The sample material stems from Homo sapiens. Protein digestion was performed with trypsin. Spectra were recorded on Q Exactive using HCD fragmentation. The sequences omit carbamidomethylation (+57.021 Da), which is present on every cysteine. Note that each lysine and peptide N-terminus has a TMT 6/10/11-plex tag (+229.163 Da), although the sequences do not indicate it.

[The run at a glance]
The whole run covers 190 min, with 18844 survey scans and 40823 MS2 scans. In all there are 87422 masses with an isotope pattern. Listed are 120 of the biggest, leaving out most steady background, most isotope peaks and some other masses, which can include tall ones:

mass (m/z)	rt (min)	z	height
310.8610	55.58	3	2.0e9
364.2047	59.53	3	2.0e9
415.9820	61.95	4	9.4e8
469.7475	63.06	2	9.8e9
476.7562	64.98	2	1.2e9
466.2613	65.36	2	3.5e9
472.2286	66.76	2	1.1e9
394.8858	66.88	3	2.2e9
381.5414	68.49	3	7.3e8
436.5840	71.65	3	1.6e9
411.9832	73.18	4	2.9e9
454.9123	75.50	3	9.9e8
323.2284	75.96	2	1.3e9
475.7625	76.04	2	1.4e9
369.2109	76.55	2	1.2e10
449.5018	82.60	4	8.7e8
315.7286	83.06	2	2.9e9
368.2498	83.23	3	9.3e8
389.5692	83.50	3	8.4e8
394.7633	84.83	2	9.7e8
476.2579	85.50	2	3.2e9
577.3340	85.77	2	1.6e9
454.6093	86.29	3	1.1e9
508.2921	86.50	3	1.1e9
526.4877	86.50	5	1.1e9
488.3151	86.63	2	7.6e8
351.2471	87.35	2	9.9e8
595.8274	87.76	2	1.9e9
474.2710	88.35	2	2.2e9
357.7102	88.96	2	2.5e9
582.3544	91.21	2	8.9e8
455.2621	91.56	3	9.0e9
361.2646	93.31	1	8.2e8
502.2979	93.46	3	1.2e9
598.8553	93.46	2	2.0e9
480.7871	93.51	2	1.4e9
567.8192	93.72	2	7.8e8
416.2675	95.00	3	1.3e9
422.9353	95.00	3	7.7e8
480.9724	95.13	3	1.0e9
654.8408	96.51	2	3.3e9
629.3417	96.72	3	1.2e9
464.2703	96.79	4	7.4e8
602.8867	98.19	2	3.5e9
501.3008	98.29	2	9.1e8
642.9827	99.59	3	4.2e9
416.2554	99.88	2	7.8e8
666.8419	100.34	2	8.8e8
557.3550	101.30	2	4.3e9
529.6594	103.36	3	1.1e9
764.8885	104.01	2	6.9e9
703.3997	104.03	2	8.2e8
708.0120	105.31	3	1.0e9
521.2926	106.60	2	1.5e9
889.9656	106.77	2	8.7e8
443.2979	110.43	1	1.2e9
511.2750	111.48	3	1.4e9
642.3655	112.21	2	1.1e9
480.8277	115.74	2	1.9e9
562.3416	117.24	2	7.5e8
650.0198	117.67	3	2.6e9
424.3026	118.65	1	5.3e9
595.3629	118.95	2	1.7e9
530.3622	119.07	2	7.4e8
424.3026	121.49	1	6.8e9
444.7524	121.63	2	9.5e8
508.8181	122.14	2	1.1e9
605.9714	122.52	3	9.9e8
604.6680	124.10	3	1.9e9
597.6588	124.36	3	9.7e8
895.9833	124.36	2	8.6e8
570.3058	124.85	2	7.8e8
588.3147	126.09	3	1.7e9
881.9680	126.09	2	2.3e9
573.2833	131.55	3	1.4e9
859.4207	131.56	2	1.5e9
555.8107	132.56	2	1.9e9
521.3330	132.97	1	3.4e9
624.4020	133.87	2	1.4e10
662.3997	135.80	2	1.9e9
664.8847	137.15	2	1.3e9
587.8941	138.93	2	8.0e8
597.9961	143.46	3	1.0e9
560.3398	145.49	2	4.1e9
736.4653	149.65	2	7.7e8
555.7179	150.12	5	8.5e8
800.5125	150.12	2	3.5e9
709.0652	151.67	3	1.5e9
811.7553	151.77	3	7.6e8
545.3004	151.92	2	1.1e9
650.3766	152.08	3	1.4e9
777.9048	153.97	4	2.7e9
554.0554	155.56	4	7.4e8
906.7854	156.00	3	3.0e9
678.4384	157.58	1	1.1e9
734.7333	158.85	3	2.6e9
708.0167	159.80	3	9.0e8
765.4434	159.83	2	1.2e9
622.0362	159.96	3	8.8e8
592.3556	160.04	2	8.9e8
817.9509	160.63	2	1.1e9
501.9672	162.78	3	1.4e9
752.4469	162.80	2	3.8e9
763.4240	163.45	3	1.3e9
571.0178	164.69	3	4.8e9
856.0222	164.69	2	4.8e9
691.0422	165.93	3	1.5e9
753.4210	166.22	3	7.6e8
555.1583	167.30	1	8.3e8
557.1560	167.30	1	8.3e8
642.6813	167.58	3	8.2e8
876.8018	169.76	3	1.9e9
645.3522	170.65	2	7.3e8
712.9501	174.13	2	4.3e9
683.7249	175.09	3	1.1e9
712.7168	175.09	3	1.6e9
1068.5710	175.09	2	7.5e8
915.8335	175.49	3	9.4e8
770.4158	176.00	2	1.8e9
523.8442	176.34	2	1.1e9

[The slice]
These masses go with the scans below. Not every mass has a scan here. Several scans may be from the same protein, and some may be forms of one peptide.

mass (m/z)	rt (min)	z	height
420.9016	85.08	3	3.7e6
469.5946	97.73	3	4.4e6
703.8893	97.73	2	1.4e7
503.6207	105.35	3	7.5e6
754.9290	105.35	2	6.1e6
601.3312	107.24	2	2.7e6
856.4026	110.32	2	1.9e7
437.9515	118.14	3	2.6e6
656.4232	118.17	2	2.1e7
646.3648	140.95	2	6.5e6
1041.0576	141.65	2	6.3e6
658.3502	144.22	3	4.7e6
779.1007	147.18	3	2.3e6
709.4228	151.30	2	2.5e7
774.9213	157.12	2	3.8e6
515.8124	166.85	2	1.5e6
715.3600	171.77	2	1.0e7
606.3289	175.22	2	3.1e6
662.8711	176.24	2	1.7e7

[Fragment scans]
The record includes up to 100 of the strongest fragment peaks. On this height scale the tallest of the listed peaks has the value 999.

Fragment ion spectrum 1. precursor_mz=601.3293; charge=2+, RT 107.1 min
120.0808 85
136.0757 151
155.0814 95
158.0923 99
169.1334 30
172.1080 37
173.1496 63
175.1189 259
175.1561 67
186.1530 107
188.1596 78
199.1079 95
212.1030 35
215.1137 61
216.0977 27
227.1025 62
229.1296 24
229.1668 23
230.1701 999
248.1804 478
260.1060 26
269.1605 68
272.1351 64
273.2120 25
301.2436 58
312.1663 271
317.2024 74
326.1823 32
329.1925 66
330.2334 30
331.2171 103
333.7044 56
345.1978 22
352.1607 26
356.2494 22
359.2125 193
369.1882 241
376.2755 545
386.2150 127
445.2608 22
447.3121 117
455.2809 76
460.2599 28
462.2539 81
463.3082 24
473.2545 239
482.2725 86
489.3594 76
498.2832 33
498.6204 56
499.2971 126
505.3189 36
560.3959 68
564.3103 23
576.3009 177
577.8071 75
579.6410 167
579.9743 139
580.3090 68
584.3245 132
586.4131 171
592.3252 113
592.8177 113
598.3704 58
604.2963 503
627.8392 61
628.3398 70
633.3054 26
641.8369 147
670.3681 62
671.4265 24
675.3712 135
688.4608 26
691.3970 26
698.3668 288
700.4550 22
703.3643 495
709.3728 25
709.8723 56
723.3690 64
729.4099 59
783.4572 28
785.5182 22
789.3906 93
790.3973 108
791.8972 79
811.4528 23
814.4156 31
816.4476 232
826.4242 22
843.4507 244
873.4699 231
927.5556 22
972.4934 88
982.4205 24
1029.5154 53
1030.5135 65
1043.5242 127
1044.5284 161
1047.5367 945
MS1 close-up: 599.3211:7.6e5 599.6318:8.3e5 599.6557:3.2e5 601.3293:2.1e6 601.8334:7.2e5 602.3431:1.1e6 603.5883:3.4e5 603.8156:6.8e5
Peptide call: ENMVLGPGR (prob. 0.99)
What each peak is: 230.1701 -> cleaved tag, 604.2963 -> b3, 703.3643 -> b4, 312.1663 -> y3-17, 175.1189 -> y1, 843.4507 -> y8, 369.1882 -> y4-17, 473.2545 -> b2, 816.4476 -> b5, 873.4699 -> b6, 359.2125 -> b1, 576.3009 -> a3, 675.3712 -> a4, 386.2150 -> y4, 499.2971 -> y5, 592.8177 -> parent-17^2, 592.3252 -> parent-18^2, 331.2171 -> a1, 158.0923 -> y1-17, 482.2725 -> y5-17, 329.1925 -> y3, 215.1137 -> y2-17, 729.4099 -> y7, 598.3704 -> y6, 212.1030 -> internal GPG, 826.4242 -> y8-17, 445.2608 -> a2

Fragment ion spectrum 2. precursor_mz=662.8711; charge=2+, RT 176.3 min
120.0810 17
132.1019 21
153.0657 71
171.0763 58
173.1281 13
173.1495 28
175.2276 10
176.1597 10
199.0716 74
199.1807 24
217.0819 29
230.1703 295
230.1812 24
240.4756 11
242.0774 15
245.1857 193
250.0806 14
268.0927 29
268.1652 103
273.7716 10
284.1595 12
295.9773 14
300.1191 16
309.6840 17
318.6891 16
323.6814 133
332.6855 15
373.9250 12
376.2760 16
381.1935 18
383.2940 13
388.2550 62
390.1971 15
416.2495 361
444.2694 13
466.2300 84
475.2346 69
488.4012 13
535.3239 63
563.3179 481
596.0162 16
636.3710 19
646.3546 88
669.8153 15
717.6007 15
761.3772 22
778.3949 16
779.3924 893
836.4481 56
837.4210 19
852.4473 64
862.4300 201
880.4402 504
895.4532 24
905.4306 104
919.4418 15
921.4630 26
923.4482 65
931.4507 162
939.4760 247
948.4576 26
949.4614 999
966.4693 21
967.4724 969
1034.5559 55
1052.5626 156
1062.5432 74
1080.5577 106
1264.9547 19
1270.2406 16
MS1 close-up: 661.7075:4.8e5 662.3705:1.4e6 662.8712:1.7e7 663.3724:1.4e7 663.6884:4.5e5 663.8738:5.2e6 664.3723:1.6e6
Peptide call: WFTDTSIIL (prob. 0.99)
What each peak is: 949.4614 -> b6-18, 967.4724 -> b6, 779.3924 -> b4, 880.4402 -> b5, 563.3179 -> b2, 416.2495 -> b1, 230.1703 -> cleaved tag, 939.4760 -> a6, 862.4300 -> b5-18, 245.1857 -> y2, 1052.5626 -> a7, 1080.5577 -> b7, 646.3546 -> b3-18, 199.0716 -> internal TD-18, 1062.5432 -> b7-18, 852.4473 -> a5, 535.3239 -> a2, 388.2550 -> a1, 217.0819 -> internal TD, 761.3772 -> b4-18, 132.1019 -> y1, 636.3710 -> a3, 120.0810 -> imm(F)

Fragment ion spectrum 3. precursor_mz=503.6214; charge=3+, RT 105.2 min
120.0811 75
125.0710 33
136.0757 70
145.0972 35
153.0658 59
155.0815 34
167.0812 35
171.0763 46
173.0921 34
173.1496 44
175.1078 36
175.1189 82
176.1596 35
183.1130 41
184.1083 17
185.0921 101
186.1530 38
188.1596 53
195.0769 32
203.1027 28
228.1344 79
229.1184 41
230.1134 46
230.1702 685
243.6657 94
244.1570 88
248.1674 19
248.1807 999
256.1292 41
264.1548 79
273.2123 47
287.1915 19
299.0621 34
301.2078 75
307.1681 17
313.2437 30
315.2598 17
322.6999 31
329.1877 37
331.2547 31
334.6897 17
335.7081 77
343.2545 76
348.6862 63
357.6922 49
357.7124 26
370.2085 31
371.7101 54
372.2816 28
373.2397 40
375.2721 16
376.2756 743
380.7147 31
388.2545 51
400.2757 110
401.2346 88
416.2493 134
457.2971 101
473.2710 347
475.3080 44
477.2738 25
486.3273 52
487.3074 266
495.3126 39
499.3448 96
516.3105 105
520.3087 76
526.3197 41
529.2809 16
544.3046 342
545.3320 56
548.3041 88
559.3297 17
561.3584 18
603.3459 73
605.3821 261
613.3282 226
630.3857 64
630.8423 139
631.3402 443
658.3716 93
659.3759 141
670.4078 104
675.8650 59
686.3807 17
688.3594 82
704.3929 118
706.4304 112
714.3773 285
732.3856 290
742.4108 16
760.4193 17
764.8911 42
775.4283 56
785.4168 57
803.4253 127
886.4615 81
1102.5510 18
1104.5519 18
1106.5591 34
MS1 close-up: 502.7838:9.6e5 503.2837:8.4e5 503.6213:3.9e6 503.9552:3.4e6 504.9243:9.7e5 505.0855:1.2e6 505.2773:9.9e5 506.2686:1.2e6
Peptide call: WGASTATTQK (prob. 0.99)
What each peak is: 376.2756 -> y1, 230.1702 -> cleaved tag, 631.3402 -> b4, 473.2710 -> b2, 544.3046 -> b3, 732.3856 -> b5, 714.3773 -> b5-18, 487.3074 -> y2-17, 605.3821 -> y3, 613.3282 -> b4-18, 416.2493 -> b1, 803.4253 -> b6, 704.3929 -> a5, 706.4304 -> y4, 516.3105 -> a3, 185.0921 -> internal TT-18, 244.1570 -> y2-17^2, 886.4615 -> b7-18, 603.3459 -> a4, 785.4168 -> b6-18, 775.4283 -> a6, 486.3273 -> y2-18, 388.2545 -> a1, 230.1134 -> internal TQ, 175.1078 -> internal TT-28, 145.0972 -> internal TA-28, 173.0921 -> internal TA, 155.0815 -> internal TA-18, 203.1027 -> internal TT

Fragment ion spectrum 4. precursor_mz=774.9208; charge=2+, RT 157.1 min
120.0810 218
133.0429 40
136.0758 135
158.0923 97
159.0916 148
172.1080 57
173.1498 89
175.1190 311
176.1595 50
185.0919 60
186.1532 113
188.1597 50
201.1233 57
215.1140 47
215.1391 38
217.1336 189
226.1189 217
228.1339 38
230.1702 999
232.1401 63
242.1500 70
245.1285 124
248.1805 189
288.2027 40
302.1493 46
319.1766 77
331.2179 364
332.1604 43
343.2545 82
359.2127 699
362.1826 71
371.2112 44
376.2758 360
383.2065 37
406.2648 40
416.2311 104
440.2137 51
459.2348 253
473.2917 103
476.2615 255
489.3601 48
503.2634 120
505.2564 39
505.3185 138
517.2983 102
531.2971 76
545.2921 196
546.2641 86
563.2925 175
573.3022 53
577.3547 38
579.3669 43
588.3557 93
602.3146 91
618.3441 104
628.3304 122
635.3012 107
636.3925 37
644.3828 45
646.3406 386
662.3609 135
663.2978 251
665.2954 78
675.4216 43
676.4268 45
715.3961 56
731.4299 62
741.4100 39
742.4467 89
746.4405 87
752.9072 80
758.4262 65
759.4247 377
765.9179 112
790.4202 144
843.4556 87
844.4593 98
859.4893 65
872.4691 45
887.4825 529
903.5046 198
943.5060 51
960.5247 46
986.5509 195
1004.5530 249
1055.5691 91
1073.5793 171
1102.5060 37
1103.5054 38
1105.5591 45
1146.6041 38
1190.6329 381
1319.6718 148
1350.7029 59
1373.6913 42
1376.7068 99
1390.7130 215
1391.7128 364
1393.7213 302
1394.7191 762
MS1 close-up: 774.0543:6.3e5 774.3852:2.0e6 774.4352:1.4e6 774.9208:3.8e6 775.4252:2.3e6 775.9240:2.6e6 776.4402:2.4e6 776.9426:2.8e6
Peptide call: EWTLQVSPFGR (prob. 0.99)
What each peak is: 230.1702 -> cleaved tag, 359.2127 -> b1, 887.4825 -> b5, 646.3406 -> b3, 1190.6329 -> y10, 759.4247 -> b4, 331.2179 -> a1, 175.1190 -> y1, 476.2615 -> y4, 459.2348 -> y4-17, 1004.5530 -> y9, 120.0810 -> imm(F), 903.5046 -> y8, 545.2921 -> b2, 986.5509 -> b6, 217.1336 -> internal PF-28, 563.2925 -> y5, 1073.5793 -> b7, 159.0916 -> imm(W), 790.4202 -> y7, 662.3609 -> y6, 245.1285 -> internal PF, 628.3304 -> b3-18, 765.9179 -> parent-18^2, 618.3441 -> a3, 517.2983 -> a2, 158.0923 -> y1-17, 1055.5691 -> b7-18, 546.2641 -> y5-17, 362.1826 -> y3-17, 242.1500 -> internal LQ, 859.4893 -> a5, 232.1401 -> y2, 731.4299 -> a4, 185.0919 -> internal SP, 215.1140 -> y2-17, 302.1493 -> internal PFG, 332.1604 -> internal SPF, 741.4100 -> b4-18, 215.1391 -> internal TL, 228.1339 -> internal QV

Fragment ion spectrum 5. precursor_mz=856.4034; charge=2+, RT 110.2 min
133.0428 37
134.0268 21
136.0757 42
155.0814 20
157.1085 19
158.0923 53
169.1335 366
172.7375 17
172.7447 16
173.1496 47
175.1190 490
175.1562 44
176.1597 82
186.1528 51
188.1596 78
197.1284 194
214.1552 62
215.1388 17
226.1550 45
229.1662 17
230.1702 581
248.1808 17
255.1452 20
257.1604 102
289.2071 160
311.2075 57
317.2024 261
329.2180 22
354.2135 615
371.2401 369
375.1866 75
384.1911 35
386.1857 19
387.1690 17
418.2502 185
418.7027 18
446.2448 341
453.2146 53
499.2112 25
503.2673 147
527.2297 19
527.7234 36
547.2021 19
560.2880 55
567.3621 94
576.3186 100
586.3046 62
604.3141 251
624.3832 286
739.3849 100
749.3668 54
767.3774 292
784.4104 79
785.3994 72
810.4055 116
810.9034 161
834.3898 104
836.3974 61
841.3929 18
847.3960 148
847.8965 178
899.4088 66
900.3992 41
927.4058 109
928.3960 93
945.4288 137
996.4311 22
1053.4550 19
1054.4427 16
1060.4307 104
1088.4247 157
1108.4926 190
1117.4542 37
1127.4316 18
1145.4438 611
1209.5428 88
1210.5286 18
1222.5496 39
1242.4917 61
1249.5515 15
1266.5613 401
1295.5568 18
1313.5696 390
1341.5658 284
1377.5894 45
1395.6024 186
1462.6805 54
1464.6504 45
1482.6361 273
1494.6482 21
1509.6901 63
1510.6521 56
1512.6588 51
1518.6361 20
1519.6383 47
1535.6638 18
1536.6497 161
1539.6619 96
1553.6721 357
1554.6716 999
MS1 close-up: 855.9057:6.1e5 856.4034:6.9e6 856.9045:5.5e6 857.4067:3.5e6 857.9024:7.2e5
Peptide call: unknown

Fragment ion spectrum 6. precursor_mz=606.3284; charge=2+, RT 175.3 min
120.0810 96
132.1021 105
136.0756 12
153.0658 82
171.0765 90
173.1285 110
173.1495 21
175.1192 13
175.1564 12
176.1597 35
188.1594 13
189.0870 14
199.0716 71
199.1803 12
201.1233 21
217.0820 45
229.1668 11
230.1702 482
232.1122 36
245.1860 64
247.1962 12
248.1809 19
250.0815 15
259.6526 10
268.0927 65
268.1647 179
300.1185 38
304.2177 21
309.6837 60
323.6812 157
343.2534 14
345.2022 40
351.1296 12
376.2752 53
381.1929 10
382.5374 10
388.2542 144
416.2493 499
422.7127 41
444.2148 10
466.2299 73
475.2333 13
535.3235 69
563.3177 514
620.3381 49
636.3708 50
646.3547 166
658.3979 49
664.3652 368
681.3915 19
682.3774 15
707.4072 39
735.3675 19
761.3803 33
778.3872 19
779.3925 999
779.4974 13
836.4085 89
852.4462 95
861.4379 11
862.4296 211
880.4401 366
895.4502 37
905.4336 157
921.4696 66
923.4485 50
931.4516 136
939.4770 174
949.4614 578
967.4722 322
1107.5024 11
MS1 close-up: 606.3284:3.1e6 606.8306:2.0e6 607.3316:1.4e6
Compared with scan 2, the neutral mass is about 113.09 Da lighter. Recurring here: that scan's b1, b2, b4, b5, b6, y1 and y2.
Peptide call: WFTDTSII (prob. 0.99)
What each peak is: 779.3925 -> b4, 949.4614 -> b6-18, 563.3177 -> b2, 416.2493 -> b1, 230.1702 -> cleaved tag, 664.3652 -> b3, 880.4401 -> b5, 967.4722 -> b6, 862.4296 -> b5-18, 939.4770 -> a6, 646.3547 -> b3-18, 388.2542 -> a1, 173.1285 -> internal SI-28, 132.1021 -> y1, 120.0810 -> imm(F), 852.4462 -> a5, 171.0765 -> internal TS-18, 199.0716 -> internal TD-18, 535.3235 -> a2, 245.1860 -> y2, 636.3708 -> a3, 217.0820 -> internal TD, 761.3803 -> b4-18, 201.1233 -> internal SI, 189.0870 -> internal TS

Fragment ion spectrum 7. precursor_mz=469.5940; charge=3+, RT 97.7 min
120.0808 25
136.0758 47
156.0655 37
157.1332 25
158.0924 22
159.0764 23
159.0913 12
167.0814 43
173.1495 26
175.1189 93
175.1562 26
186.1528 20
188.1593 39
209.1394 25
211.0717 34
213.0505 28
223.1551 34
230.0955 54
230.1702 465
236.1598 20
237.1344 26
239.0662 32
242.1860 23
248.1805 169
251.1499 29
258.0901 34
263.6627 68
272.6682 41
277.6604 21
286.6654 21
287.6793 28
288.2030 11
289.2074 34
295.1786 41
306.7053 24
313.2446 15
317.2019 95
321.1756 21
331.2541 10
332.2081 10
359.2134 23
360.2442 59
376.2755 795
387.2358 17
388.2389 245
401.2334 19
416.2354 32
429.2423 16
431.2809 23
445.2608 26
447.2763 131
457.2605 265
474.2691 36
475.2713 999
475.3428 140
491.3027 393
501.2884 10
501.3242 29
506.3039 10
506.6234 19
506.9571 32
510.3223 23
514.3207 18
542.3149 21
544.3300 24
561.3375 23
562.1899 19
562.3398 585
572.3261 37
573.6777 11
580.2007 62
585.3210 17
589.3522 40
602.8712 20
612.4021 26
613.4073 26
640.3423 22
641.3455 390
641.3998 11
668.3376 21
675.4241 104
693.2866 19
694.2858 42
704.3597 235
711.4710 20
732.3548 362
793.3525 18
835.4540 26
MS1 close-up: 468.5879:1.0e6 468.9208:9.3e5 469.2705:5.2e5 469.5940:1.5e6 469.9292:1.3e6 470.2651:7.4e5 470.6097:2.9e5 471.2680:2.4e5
Peptide call: SASPCIADK (prob. 0.99)
What each peak is: 475.2713 -> b3, 376.2755 -> y1, 562.3398 -> y3, 230.1702 -> cleaved tag, 491.3027 -> y2, 732.3548 -> b5, 457.2605 -> b3-18, 388.2389 -> b2, 704.3597 -> a5, 447.2763 -> a3, 675.4241 -> y4, 317.2019 -> b1, 360.2442 -> a2, 230.0955 -> internal PC-28, 272.6682 -> y3-18^2, 572.3261 -> b4, 289.2074 -> a1, 258.0901 -> internal PC, 835.4540 -> y5, 544.3300 -> y3-18, 159.0764 -> internal AS

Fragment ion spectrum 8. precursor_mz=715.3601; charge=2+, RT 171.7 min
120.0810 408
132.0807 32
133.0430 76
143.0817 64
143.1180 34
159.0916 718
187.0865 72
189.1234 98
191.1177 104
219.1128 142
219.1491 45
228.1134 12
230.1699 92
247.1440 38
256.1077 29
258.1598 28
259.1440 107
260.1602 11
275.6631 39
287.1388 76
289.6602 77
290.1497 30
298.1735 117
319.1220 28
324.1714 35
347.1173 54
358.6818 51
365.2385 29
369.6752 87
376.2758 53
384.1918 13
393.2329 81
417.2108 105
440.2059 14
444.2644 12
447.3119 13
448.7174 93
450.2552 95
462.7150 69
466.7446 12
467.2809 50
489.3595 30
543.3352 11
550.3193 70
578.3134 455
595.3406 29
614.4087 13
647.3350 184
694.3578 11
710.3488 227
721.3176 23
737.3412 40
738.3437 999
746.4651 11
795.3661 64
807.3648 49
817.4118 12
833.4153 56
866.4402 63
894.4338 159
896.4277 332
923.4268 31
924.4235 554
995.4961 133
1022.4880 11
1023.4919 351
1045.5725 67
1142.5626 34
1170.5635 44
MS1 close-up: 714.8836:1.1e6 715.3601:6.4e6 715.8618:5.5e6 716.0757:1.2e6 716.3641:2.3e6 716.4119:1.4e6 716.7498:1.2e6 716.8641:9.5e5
Peptide call: YGQCWVFAAV (prob. 0.99)
What each peak is: 738.3437 -> b4, 159.0916 -> imm(W), 924.4235 -> b5, 578.3134 -> b3, 120.0810 -> imm(F), 1023.4919 -> b6, 896.4277 -> a5, 710.3488 -> a4, 219.1128 -> internal FA, 995.4961 -> a6, 191.1177 -> internal FA-28, 189.1234 -> y2, 450.2552 -> b2, 230.1699 -> cleaved tag, 393.2329 -> b1, 133.0430 -> imm(C(cam)), 550.3193 -> a3, 143.0817 -> internal AA, 347.1173 -> internal CW, 219.1491 -> internal VF-28, 1170.5635 -> b7, 247.1440 -> internal VF, 1142.5626 -> a7, 290.1497 -> internal FAA, 365.2385 -> a1, 319.1220 -> internal CW-28, 721.3176 -> b4-17, 260.1602 -> y3

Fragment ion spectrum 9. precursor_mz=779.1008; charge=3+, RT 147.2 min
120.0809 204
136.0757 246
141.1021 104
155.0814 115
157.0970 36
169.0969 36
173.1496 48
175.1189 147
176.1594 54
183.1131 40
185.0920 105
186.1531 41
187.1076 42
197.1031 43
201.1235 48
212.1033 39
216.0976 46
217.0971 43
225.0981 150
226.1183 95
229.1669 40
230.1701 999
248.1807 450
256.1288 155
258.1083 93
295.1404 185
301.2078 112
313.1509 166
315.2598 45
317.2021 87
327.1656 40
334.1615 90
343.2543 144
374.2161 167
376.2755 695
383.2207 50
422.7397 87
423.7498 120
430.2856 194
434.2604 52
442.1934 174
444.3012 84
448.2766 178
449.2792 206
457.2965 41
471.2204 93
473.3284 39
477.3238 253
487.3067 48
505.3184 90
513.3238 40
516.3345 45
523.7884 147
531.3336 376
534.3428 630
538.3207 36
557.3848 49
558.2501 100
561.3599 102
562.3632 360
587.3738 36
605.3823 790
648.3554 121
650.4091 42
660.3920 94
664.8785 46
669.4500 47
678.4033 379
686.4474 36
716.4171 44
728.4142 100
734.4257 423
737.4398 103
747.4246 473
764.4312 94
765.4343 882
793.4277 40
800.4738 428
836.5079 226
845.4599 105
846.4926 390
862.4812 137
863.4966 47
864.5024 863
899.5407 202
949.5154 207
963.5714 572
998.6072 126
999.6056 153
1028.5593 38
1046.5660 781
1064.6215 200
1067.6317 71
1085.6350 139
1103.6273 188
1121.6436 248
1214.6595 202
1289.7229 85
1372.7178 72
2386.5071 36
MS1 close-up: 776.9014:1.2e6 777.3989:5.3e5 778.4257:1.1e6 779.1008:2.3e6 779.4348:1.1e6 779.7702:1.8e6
Peptide call: SLTFSVVTGPAPSQEAGTK (prob. 0.99)
What each peak is: 230.1701 -> cleaved tag, 765.4343 -> b5, 864.5024 -> b6, 605.3823 -> y4, 1046.5660 -> y8, 376.2755 -> y1, 534.3428 -> y3, 963.5714 -> b7, 747.4246 -> b5-18, 734.4257 -> y5, 846.4926 -> b6-18, 678.4033 -> b4, 531.3336 -> b3, 477.3238 -> y2, 1121.6436 -> b9, 836.5079 -> a6, 949.5154 -> y7, 120.0809 -> imm(F), 1214.6595 -> y10, 1064.6215 -> b8, 430.2856 -> b2, 1103.6273 -> b9-18, 295.1404 -> internal PSQ-18, 442.1934 -> internal PSQE, 313.1509 -> internal PSQ, 256.1288 -> internal TGP, 523.7884 -> y8^2, 862.4812 -> y6, 155.0814 -> internal GP, 185.0920 -> internal PS, 845.4599 -> y6-17, 141.1021 -> internal PA-28, 737.4398 -> a5, 226.1183 -> internal GPA, 660.3920 -> b4-18, 258.1083 -> internal QE, 422.7397 -> y6-18^2, 317.2021 -> b1, 1289.7229 -> b11, 1372.7178 -> y12, 201.1235 -> internal VT, 216.0976 -> internal SQ, 516.3345 -> y3-18, 716.4171 -> y5-18, 187.1076 -> internal SV, 650.4091 -> a4, 513.3238 -> b3-18, 183.1131 -> internal VT-18, 327.1656 -> internal TGPA, 1028.5593 -> y8-18, 169.0969 -> internal PA, 157.0970 -> internal PS-28, 587.3738 -> y4-18

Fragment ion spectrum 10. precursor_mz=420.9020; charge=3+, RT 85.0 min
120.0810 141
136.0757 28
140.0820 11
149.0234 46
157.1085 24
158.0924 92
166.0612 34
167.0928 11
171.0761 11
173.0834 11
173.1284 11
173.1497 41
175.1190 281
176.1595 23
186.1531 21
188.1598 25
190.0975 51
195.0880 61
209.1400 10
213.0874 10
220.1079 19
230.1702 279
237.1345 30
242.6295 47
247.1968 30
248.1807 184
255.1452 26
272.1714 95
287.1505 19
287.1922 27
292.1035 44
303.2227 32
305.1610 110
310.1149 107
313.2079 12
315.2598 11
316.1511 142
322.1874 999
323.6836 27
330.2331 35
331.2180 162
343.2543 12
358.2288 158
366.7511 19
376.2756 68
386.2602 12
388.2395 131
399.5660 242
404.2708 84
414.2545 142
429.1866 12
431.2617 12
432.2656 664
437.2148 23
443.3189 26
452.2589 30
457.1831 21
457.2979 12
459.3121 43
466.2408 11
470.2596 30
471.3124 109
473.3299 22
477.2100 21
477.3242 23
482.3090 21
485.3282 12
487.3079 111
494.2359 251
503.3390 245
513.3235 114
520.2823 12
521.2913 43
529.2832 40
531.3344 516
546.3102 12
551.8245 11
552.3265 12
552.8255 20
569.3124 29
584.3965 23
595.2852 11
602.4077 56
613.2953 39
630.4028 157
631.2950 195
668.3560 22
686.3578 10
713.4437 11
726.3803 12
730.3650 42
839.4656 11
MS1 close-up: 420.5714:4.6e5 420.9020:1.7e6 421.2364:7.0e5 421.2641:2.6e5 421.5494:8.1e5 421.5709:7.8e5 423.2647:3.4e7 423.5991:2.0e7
Peptide call: TTVVHGDFR (prob. 0.99)
What each peak is: 322.1874 -> y2, 432.2656 -> b2, 531.3344 -> b3, 175.1190 -> y1, 230.1702 -> cleaved tag, 494.2359 -> y4, 503.3390 -> a3, 631.2950 -> y5, 331.2180 -> b1, 630.4028 -> b4, 414.2545 -> b2-18, 316.1511 -> y5^2, 120.0810 -> imm(F), 513.3235 -> b3-18, 305.1610 -> y2-17, 310.1149 -> internal HGD, 158.0924 -> y1-17, 404.2708 -> a2, 195.0880 -> internal HG, 602.4077 -> a4, 730.3650 -> y6, 303.2227 -> a1, 237.1345 -> internal VH, 470.2596 -> b7^2, 157.1085 -> y1-18, 437.2148 -> y3, 457.1831 -> internal HGDF, 477.2100 -> y4-17, 167.0928 -> internal HG-28, 209.1400 -> internal VH-28

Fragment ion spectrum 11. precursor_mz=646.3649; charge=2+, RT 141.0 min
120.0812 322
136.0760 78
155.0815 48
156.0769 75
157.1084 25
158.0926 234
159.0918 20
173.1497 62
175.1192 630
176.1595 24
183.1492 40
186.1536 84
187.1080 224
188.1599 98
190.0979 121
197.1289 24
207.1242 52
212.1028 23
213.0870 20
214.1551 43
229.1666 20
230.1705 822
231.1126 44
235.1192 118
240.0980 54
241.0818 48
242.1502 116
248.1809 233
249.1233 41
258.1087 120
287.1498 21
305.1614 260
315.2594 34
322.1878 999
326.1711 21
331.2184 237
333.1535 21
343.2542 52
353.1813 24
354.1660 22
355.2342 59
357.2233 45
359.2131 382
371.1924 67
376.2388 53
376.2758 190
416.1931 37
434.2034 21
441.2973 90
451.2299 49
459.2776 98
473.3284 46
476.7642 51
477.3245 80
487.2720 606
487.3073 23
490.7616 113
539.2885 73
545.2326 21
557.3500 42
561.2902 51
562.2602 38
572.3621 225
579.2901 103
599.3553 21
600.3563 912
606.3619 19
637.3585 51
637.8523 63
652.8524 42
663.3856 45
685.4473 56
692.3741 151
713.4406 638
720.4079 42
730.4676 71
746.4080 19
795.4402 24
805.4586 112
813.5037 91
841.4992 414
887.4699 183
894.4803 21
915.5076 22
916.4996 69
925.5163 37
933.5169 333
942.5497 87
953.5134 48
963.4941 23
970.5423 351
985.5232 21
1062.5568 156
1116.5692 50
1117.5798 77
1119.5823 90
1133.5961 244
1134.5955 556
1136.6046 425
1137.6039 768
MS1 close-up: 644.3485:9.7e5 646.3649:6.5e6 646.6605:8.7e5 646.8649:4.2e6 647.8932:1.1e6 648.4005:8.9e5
Peptide call: EQLLQEFR (prob. 0.99)
What each peak is: 322.1878 -> y2, 600.3563 -> b3, 230.1705 -> cleaved tag, 713.4406 -> b4, 175.1192 -> y1, 487.2720 -> b2, 841.4992 -> b5, 359.2131 -> b1, 970.5423 -> b6, 933.5169 -> y7, 120.0812 -> imm(F), 305.1614 -> y2-17, 331.2184 -> a1, 158.0926 -> y1-17, 572.3621 -> a3, 692.3741 -> y5, 258.1087 -> internal QE, 242.1502 -> internal QL, 805.4586 -> y6, 579.2901 -> y4, 459.2776 -> a2, 813.5037 -> a5, 942.5497 -> a6, 371.1924 -> internal LQE, 637.8523 -> parent-17^2, 355.2342 -> internal QLL, 685.4473 -> a4, 240.0980 -> internal QE-18, 637.3585 -> parent-18^2, 451.2299 -> y3, 953.5134 -> b6-17, 214.1551 -> internal QL-28, 562.2602 -> y4-17, 157.1084 -> y1-18, 353.1813 -> internal LQE-18, 915.5076 -> y7-18, 434.2034 -> y3-17

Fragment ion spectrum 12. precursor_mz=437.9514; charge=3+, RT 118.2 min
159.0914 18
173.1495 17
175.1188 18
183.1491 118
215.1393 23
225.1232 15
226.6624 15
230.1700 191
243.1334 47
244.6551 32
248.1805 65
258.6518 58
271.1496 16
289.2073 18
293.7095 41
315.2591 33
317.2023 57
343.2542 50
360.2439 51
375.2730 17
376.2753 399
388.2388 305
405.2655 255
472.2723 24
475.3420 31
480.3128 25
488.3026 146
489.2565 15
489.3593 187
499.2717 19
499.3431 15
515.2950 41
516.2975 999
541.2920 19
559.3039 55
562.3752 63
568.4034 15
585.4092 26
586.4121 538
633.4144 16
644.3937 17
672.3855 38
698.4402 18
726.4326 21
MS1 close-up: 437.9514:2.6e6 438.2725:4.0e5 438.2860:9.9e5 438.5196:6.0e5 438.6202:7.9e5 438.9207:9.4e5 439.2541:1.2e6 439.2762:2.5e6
Peptide call: SAQPLPLK (prob. 0.99)
What each peak is: 516.2975 -> b3, 586.4121 -> y3, 376.2753 -> y1, 388.2388 -> b2, 230.1700 -> cleaved tag, 489.3593 -> y2, 488.3026 -> a3, 317.2023 -> b1, 360.2439 -> a2, 293.7095 -> y3^2, 726.4326 -> b5, 499.2717 -> b3-17, 289.2073 -> a1, 698.4402 -> a5, 568.4034 -> y3-18

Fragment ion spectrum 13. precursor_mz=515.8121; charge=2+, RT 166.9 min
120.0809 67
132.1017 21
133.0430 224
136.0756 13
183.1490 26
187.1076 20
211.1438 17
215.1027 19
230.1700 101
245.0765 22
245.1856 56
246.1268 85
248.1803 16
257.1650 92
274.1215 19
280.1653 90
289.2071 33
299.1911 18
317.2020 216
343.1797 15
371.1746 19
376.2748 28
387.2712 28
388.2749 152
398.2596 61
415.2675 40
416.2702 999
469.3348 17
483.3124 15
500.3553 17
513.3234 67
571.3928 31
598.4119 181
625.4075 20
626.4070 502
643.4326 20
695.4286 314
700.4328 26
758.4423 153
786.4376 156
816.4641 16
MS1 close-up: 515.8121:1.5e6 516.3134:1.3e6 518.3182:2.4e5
Peptide call: SVPLCIL (prob. 0.99)
What each peak is: 416.2702 -> b2, 626.4070 -> b4, 133.0430 -> imm(C(cam)), 317.2020 -> b1, 598.4119 -> a4, 786.4376 -> b5, 758.4423 -> a5, 388.2749 -> a2, 230.1700 -> cleaved tag, 246.1268 -> internal LC-28, 513.3234 -> b3, 398.2596 -> b2-18, 245.1856 -> y2, 289.2071 -> a1, 183.1490 -> internal PL-28, 132.1017 -> y1, 274.1215 -> internal LC, 371.1746 -> internal PLC, 211.1438 -> internal PL

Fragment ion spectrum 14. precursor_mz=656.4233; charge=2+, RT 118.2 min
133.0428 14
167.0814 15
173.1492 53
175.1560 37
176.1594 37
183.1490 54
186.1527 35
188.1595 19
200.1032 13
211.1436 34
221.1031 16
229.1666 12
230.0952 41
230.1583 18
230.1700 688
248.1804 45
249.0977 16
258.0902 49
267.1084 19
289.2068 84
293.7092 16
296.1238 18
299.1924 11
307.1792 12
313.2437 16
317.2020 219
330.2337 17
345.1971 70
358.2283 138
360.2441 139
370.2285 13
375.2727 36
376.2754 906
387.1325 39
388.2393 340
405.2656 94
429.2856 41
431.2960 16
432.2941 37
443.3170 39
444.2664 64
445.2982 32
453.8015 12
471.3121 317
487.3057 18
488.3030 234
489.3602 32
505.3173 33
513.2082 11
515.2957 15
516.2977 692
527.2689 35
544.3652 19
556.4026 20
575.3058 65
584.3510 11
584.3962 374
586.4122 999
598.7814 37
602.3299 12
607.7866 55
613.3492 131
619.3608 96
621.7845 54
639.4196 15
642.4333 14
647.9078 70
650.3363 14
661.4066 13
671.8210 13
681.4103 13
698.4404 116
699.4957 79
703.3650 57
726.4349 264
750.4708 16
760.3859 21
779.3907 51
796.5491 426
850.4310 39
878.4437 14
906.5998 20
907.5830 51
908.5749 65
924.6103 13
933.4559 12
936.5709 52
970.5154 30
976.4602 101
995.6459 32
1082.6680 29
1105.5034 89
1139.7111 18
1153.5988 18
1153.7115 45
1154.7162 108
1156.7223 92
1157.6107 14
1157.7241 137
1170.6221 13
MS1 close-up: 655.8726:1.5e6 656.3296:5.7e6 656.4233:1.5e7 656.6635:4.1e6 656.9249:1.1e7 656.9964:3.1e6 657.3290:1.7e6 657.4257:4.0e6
The same neutral mass as scan 12, in a different charge state and at about the same time. Shared peaks include scan 12's b1, b2, b3, b5, y1, y2 and y3.
Peptide call: SAQPLPLK (prob. 0.99)
What each peak is: 586.4122 -> y3, 376.2754 -> y1, 516.2977 -> b3, 230.1700 -> cleaved tag, 796.5491 -> y5, 388.2393 -> b2, 726.4349 -> b5, 488.3030 -> a3, 317.2020 -> b1, 360.2441 -> a2, 613.3492 -> b4, 698.4404 -> a5, 289.2068 -> a1, 699.4957 -> y4, 647.9078 -> parent-17^2, 908.5749 -> a7, 183.1490 -> internal PL-28, 936.5709 -> b7, 907.5830 -> y6-17, 211.1436 -> internal PL, 995.6459 -> y7, 489.3602 -> y2, 924.6103 -> y6, 370.2285 -> b2-18, 200.1032 -> internal AQ

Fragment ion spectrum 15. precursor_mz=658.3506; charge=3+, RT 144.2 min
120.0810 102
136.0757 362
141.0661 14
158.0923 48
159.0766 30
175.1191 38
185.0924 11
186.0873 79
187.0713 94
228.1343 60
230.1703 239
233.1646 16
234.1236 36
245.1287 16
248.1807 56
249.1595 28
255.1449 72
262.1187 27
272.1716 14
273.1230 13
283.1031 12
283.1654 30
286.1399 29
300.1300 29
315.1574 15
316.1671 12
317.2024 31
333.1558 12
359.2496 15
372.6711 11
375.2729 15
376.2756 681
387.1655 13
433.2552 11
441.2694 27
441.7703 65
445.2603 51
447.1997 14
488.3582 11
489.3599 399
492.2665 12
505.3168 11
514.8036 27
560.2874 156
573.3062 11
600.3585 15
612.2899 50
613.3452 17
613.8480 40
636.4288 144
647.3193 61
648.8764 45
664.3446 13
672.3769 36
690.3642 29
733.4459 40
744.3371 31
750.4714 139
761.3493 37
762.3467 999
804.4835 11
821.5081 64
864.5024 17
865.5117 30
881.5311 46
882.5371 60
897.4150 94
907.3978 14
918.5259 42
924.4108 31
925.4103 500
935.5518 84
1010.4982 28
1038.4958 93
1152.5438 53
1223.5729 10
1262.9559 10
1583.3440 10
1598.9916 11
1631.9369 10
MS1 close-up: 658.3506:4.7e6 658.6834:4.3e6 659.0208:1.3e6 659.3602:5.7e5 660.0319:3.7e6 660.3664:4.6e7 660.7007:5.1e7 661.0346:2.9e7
Peptide call: SQDSDYINANFIK (prob. 0.99)
What each peak is: 762.3467 -> b5, 376.2756 -> y1, 925.4103 -> b6, 489.3599 -> y2, 136.0757 -> imm(Y), 230.1703 -> cleaved tag, 560.2874 -> b3, 636.4288 -> y3, 750.4714 -> y4, 120.0810 -> imm(F), 897.4150 -> a6, 1038.4958 -> b7, 935.5518 -> y6, 186.0873 -> internal NA, 821.5081 -> y5, 647.3193 -> b4, 228.1343 -> internal IN, 1152.5438 -> b8, 445.2603 -> b2, 158.0923 -> internal NA-28, 918.5259 -> y6-17, 733.4459 -> y4-17, 234.1236 -> internal NF-28, 317.2024 -> b1, 744.3371 -> b5-18, 300.1300 -> internal NAN, 1010.4982 -> a7, 262.1187 -> internal NF, 359.2496 -> y1-17, 907.3978 -> b6-18, 447.1997 -> internal NANF, 333.1558 -> internal ANF, 804.4835 -> y5-17, 1223.5729 -> b9

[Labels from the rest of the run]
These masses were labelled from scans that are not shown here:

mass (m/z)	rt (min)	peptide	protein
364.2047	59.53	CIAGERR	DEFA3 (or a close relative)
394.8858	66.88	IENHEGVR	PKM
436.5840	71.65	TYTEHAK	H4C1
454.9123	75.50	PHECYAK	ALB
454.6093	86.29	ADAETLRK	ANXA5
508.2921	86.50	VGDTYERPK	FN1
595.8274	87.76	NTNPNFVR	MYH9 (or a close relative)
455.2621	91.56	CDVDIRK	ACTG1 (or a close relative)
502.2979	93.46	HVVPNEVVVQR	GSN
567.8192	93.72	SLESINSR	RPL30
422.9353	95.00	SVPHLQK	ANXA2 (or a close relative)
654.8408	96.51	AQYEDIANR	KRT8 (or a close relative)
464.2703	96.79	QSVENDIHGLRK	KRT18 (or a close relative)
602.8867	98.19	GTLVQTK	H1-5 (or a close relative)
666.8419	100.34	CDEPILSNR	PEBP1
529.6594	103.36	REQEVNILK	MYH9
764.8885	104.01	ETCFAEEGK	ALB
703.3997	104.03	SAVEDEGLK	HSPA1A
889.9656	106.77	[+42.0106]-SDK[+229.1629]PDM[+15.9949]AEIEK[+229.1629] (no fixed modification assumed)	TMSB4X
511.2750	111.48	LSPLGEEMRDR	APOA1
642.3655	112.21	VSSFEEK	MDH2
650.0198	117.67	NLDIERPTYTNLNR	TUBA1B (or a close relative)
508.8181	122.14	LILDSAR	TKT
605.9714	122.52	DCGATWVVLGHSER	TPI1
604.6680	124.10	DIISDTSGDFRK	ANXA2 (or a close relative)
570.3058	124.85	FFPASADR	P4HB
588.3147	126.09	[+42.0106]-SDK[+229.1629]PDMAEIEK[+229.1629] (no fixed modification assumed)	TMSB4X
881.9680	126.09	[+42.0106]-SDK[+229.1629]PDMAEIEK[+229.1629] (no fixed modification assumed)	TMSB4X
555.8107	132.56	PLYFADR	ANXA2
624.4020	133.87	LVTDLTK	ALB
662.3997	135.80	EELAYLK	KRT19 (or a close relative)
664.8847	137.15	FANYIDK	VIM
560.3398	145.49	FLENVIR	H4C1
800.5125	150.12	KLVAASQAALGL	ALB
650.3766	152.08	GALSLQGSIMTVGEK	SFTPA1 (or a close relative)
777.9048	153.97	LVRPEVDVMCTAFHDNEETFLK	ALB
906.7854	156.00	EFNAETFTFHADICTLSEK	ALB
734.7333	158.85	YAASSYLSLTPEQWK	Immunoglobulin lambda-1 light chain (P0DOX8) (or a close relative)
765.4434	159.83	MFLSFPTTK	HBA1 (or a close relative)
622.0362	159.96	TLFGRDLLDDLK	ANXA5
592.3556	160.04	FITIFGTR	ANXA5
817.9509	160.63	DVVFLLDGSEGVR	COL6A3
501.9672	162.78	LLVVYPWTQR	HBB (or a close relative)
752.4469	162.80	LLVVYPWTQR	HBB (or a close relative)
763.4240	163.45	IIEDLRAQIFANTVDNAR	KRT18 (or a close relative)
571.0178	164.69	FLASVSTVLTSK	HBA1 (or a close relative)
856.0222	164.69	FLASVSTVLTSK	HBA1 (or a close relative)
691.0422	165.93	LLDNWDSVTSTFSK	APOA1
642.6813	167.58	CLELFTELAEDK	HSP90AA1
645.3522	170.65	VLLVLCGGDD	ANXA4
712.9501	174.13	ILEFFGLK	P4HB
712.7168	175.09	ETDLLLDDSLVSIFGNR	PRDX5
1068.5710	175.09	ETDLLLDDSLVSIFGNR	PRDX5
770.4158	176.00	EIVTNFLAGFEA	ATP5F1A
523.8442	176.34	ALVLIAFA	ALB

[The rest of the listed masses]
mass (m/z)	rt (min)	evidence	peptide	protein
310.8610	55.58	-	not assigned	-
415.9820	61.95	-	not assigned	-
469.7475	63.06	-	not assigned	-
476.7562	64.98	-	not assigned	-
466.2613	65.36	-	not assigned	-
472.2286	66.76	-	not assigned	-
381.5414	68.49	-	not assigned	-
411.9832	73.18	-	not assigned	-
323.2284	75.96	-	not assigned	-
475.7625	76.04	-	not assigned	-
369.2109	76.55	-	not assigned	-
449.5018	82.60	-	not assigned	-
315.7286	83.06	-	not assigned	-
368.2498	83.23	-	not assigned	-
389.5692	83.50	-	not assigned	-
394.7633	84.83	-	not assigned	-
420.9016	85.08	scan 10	TTVVHGDFR	ACAD10
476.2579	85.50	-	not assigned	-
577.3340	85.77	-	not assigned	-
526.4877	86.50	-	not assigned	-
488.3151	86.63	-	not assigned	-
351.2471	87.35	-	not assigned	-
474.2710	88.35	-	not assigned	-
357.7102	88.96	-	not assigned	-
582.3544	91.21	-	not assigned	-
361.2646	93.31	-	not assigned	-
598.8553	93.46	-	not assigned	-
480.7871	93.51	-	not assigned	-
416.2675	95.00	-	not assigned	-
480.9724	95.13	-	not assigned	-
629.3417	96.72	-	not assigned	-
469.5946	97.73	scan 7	SASPCIADK	PTPN12
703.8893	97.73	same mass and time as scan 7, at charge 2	SASPCIADK	PTPN12
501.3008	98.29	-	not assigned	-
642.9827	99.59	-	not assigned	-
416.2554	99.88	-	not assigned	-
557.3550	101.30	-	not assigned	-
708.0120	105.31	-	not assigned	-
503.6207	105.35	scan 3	WGASTATTQK	ACIN1
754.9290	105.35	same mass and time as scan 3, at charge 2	WGASTATTQK	ACIN1
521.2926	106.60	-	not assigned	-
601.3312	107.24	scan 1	ENMVLGPGR	ACAD10
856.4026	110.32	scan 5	not assigned	-
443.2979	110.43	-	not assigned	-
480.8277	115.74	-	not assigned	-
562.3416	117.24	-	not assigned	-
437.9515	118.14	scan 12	SAQPLPLK	ACIN1
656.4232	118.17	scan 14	SAQPLPLK	ACIN1
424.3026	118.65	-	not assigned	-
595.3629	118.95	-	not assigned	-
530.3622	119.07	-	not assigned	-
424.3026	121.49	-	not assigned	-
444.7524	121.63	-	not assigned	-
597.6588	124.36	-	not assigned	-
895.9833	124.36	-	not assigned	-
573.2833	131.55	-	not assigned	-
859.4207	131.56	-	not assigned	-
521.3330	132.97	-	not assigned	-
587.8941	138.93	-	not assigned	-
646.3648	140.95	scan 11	EQLLQEFR	PDE4DIP (or a close relative)
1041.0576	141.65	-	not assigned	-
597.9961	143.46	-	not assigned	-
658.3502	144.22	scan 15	SQDSDYINANFIK	PTPN12
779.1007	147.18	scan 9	SLTFSVVTGPAPSQEAGTK	TGM2
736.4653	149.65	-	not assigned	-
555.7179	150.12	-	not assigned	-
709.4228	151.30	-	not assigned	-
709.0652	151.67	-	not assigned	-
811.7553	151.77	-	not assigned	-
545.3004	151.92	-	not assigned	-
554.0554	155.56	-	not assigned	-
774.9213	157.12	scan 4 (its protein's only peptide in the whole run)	EWTLQVSPFGR	FAM185A (rests on one peptide)
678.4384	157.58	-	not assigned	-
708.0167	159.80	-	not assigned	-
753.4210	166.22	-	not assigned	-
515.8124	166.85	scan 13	SVPLCIL	TGM2
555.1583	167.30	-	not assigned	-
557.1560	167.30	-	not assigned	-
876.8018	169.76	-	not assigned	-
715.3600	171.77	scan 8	YGQCWVFAAV	TGM2 (or a close relative)
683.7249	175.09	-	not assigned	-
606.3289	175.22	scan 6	WFTDTSII	GNAI2 (or a close relative)
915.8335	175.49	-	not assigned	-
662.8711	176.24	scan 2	WFTDTSIIL	GNAI2 (or a close relative)

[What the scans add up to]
- Scans 1 and 10: 2 peptides of Acyl-CoA dehydrogenase family member 10 (ACAD10, Q6JQN1). These scans cover residues 457-465 and 897-905 of its 1059 residues.
- Scans 2 and 6: 2 peptides of Guanine nucleotide-binding protein G(i) subunit alpha-2 (GNAI2, P04899). These scans cover residues 259-267 of its 355 residues. Each could also come from a close relative.
- Scans 3, 12 and 14: 2 peptides of Apoptotic chromatin condensation inducer in the nucleus (ACIN1, Q9UKV3). These scans cover residues 525-532 and 851-860 of its 1341 residues.
- Scans 7 and 15: 2 peptides of Tyrosine-protein phosphatase non-receptor type 12 (PTPN12, Q05209). These scans cover residues 83-95 and 466-474 of its 780 residues.
- Scans 8, 9 and 13: 3 peptides of Protein-glutamine gamma-glutamyltransferase 2 (TGM2, P21980). These scans cover residues 56-74, 274-283 and 541-547 of its 687 residues. 1 of the peptides could also come from a close relative.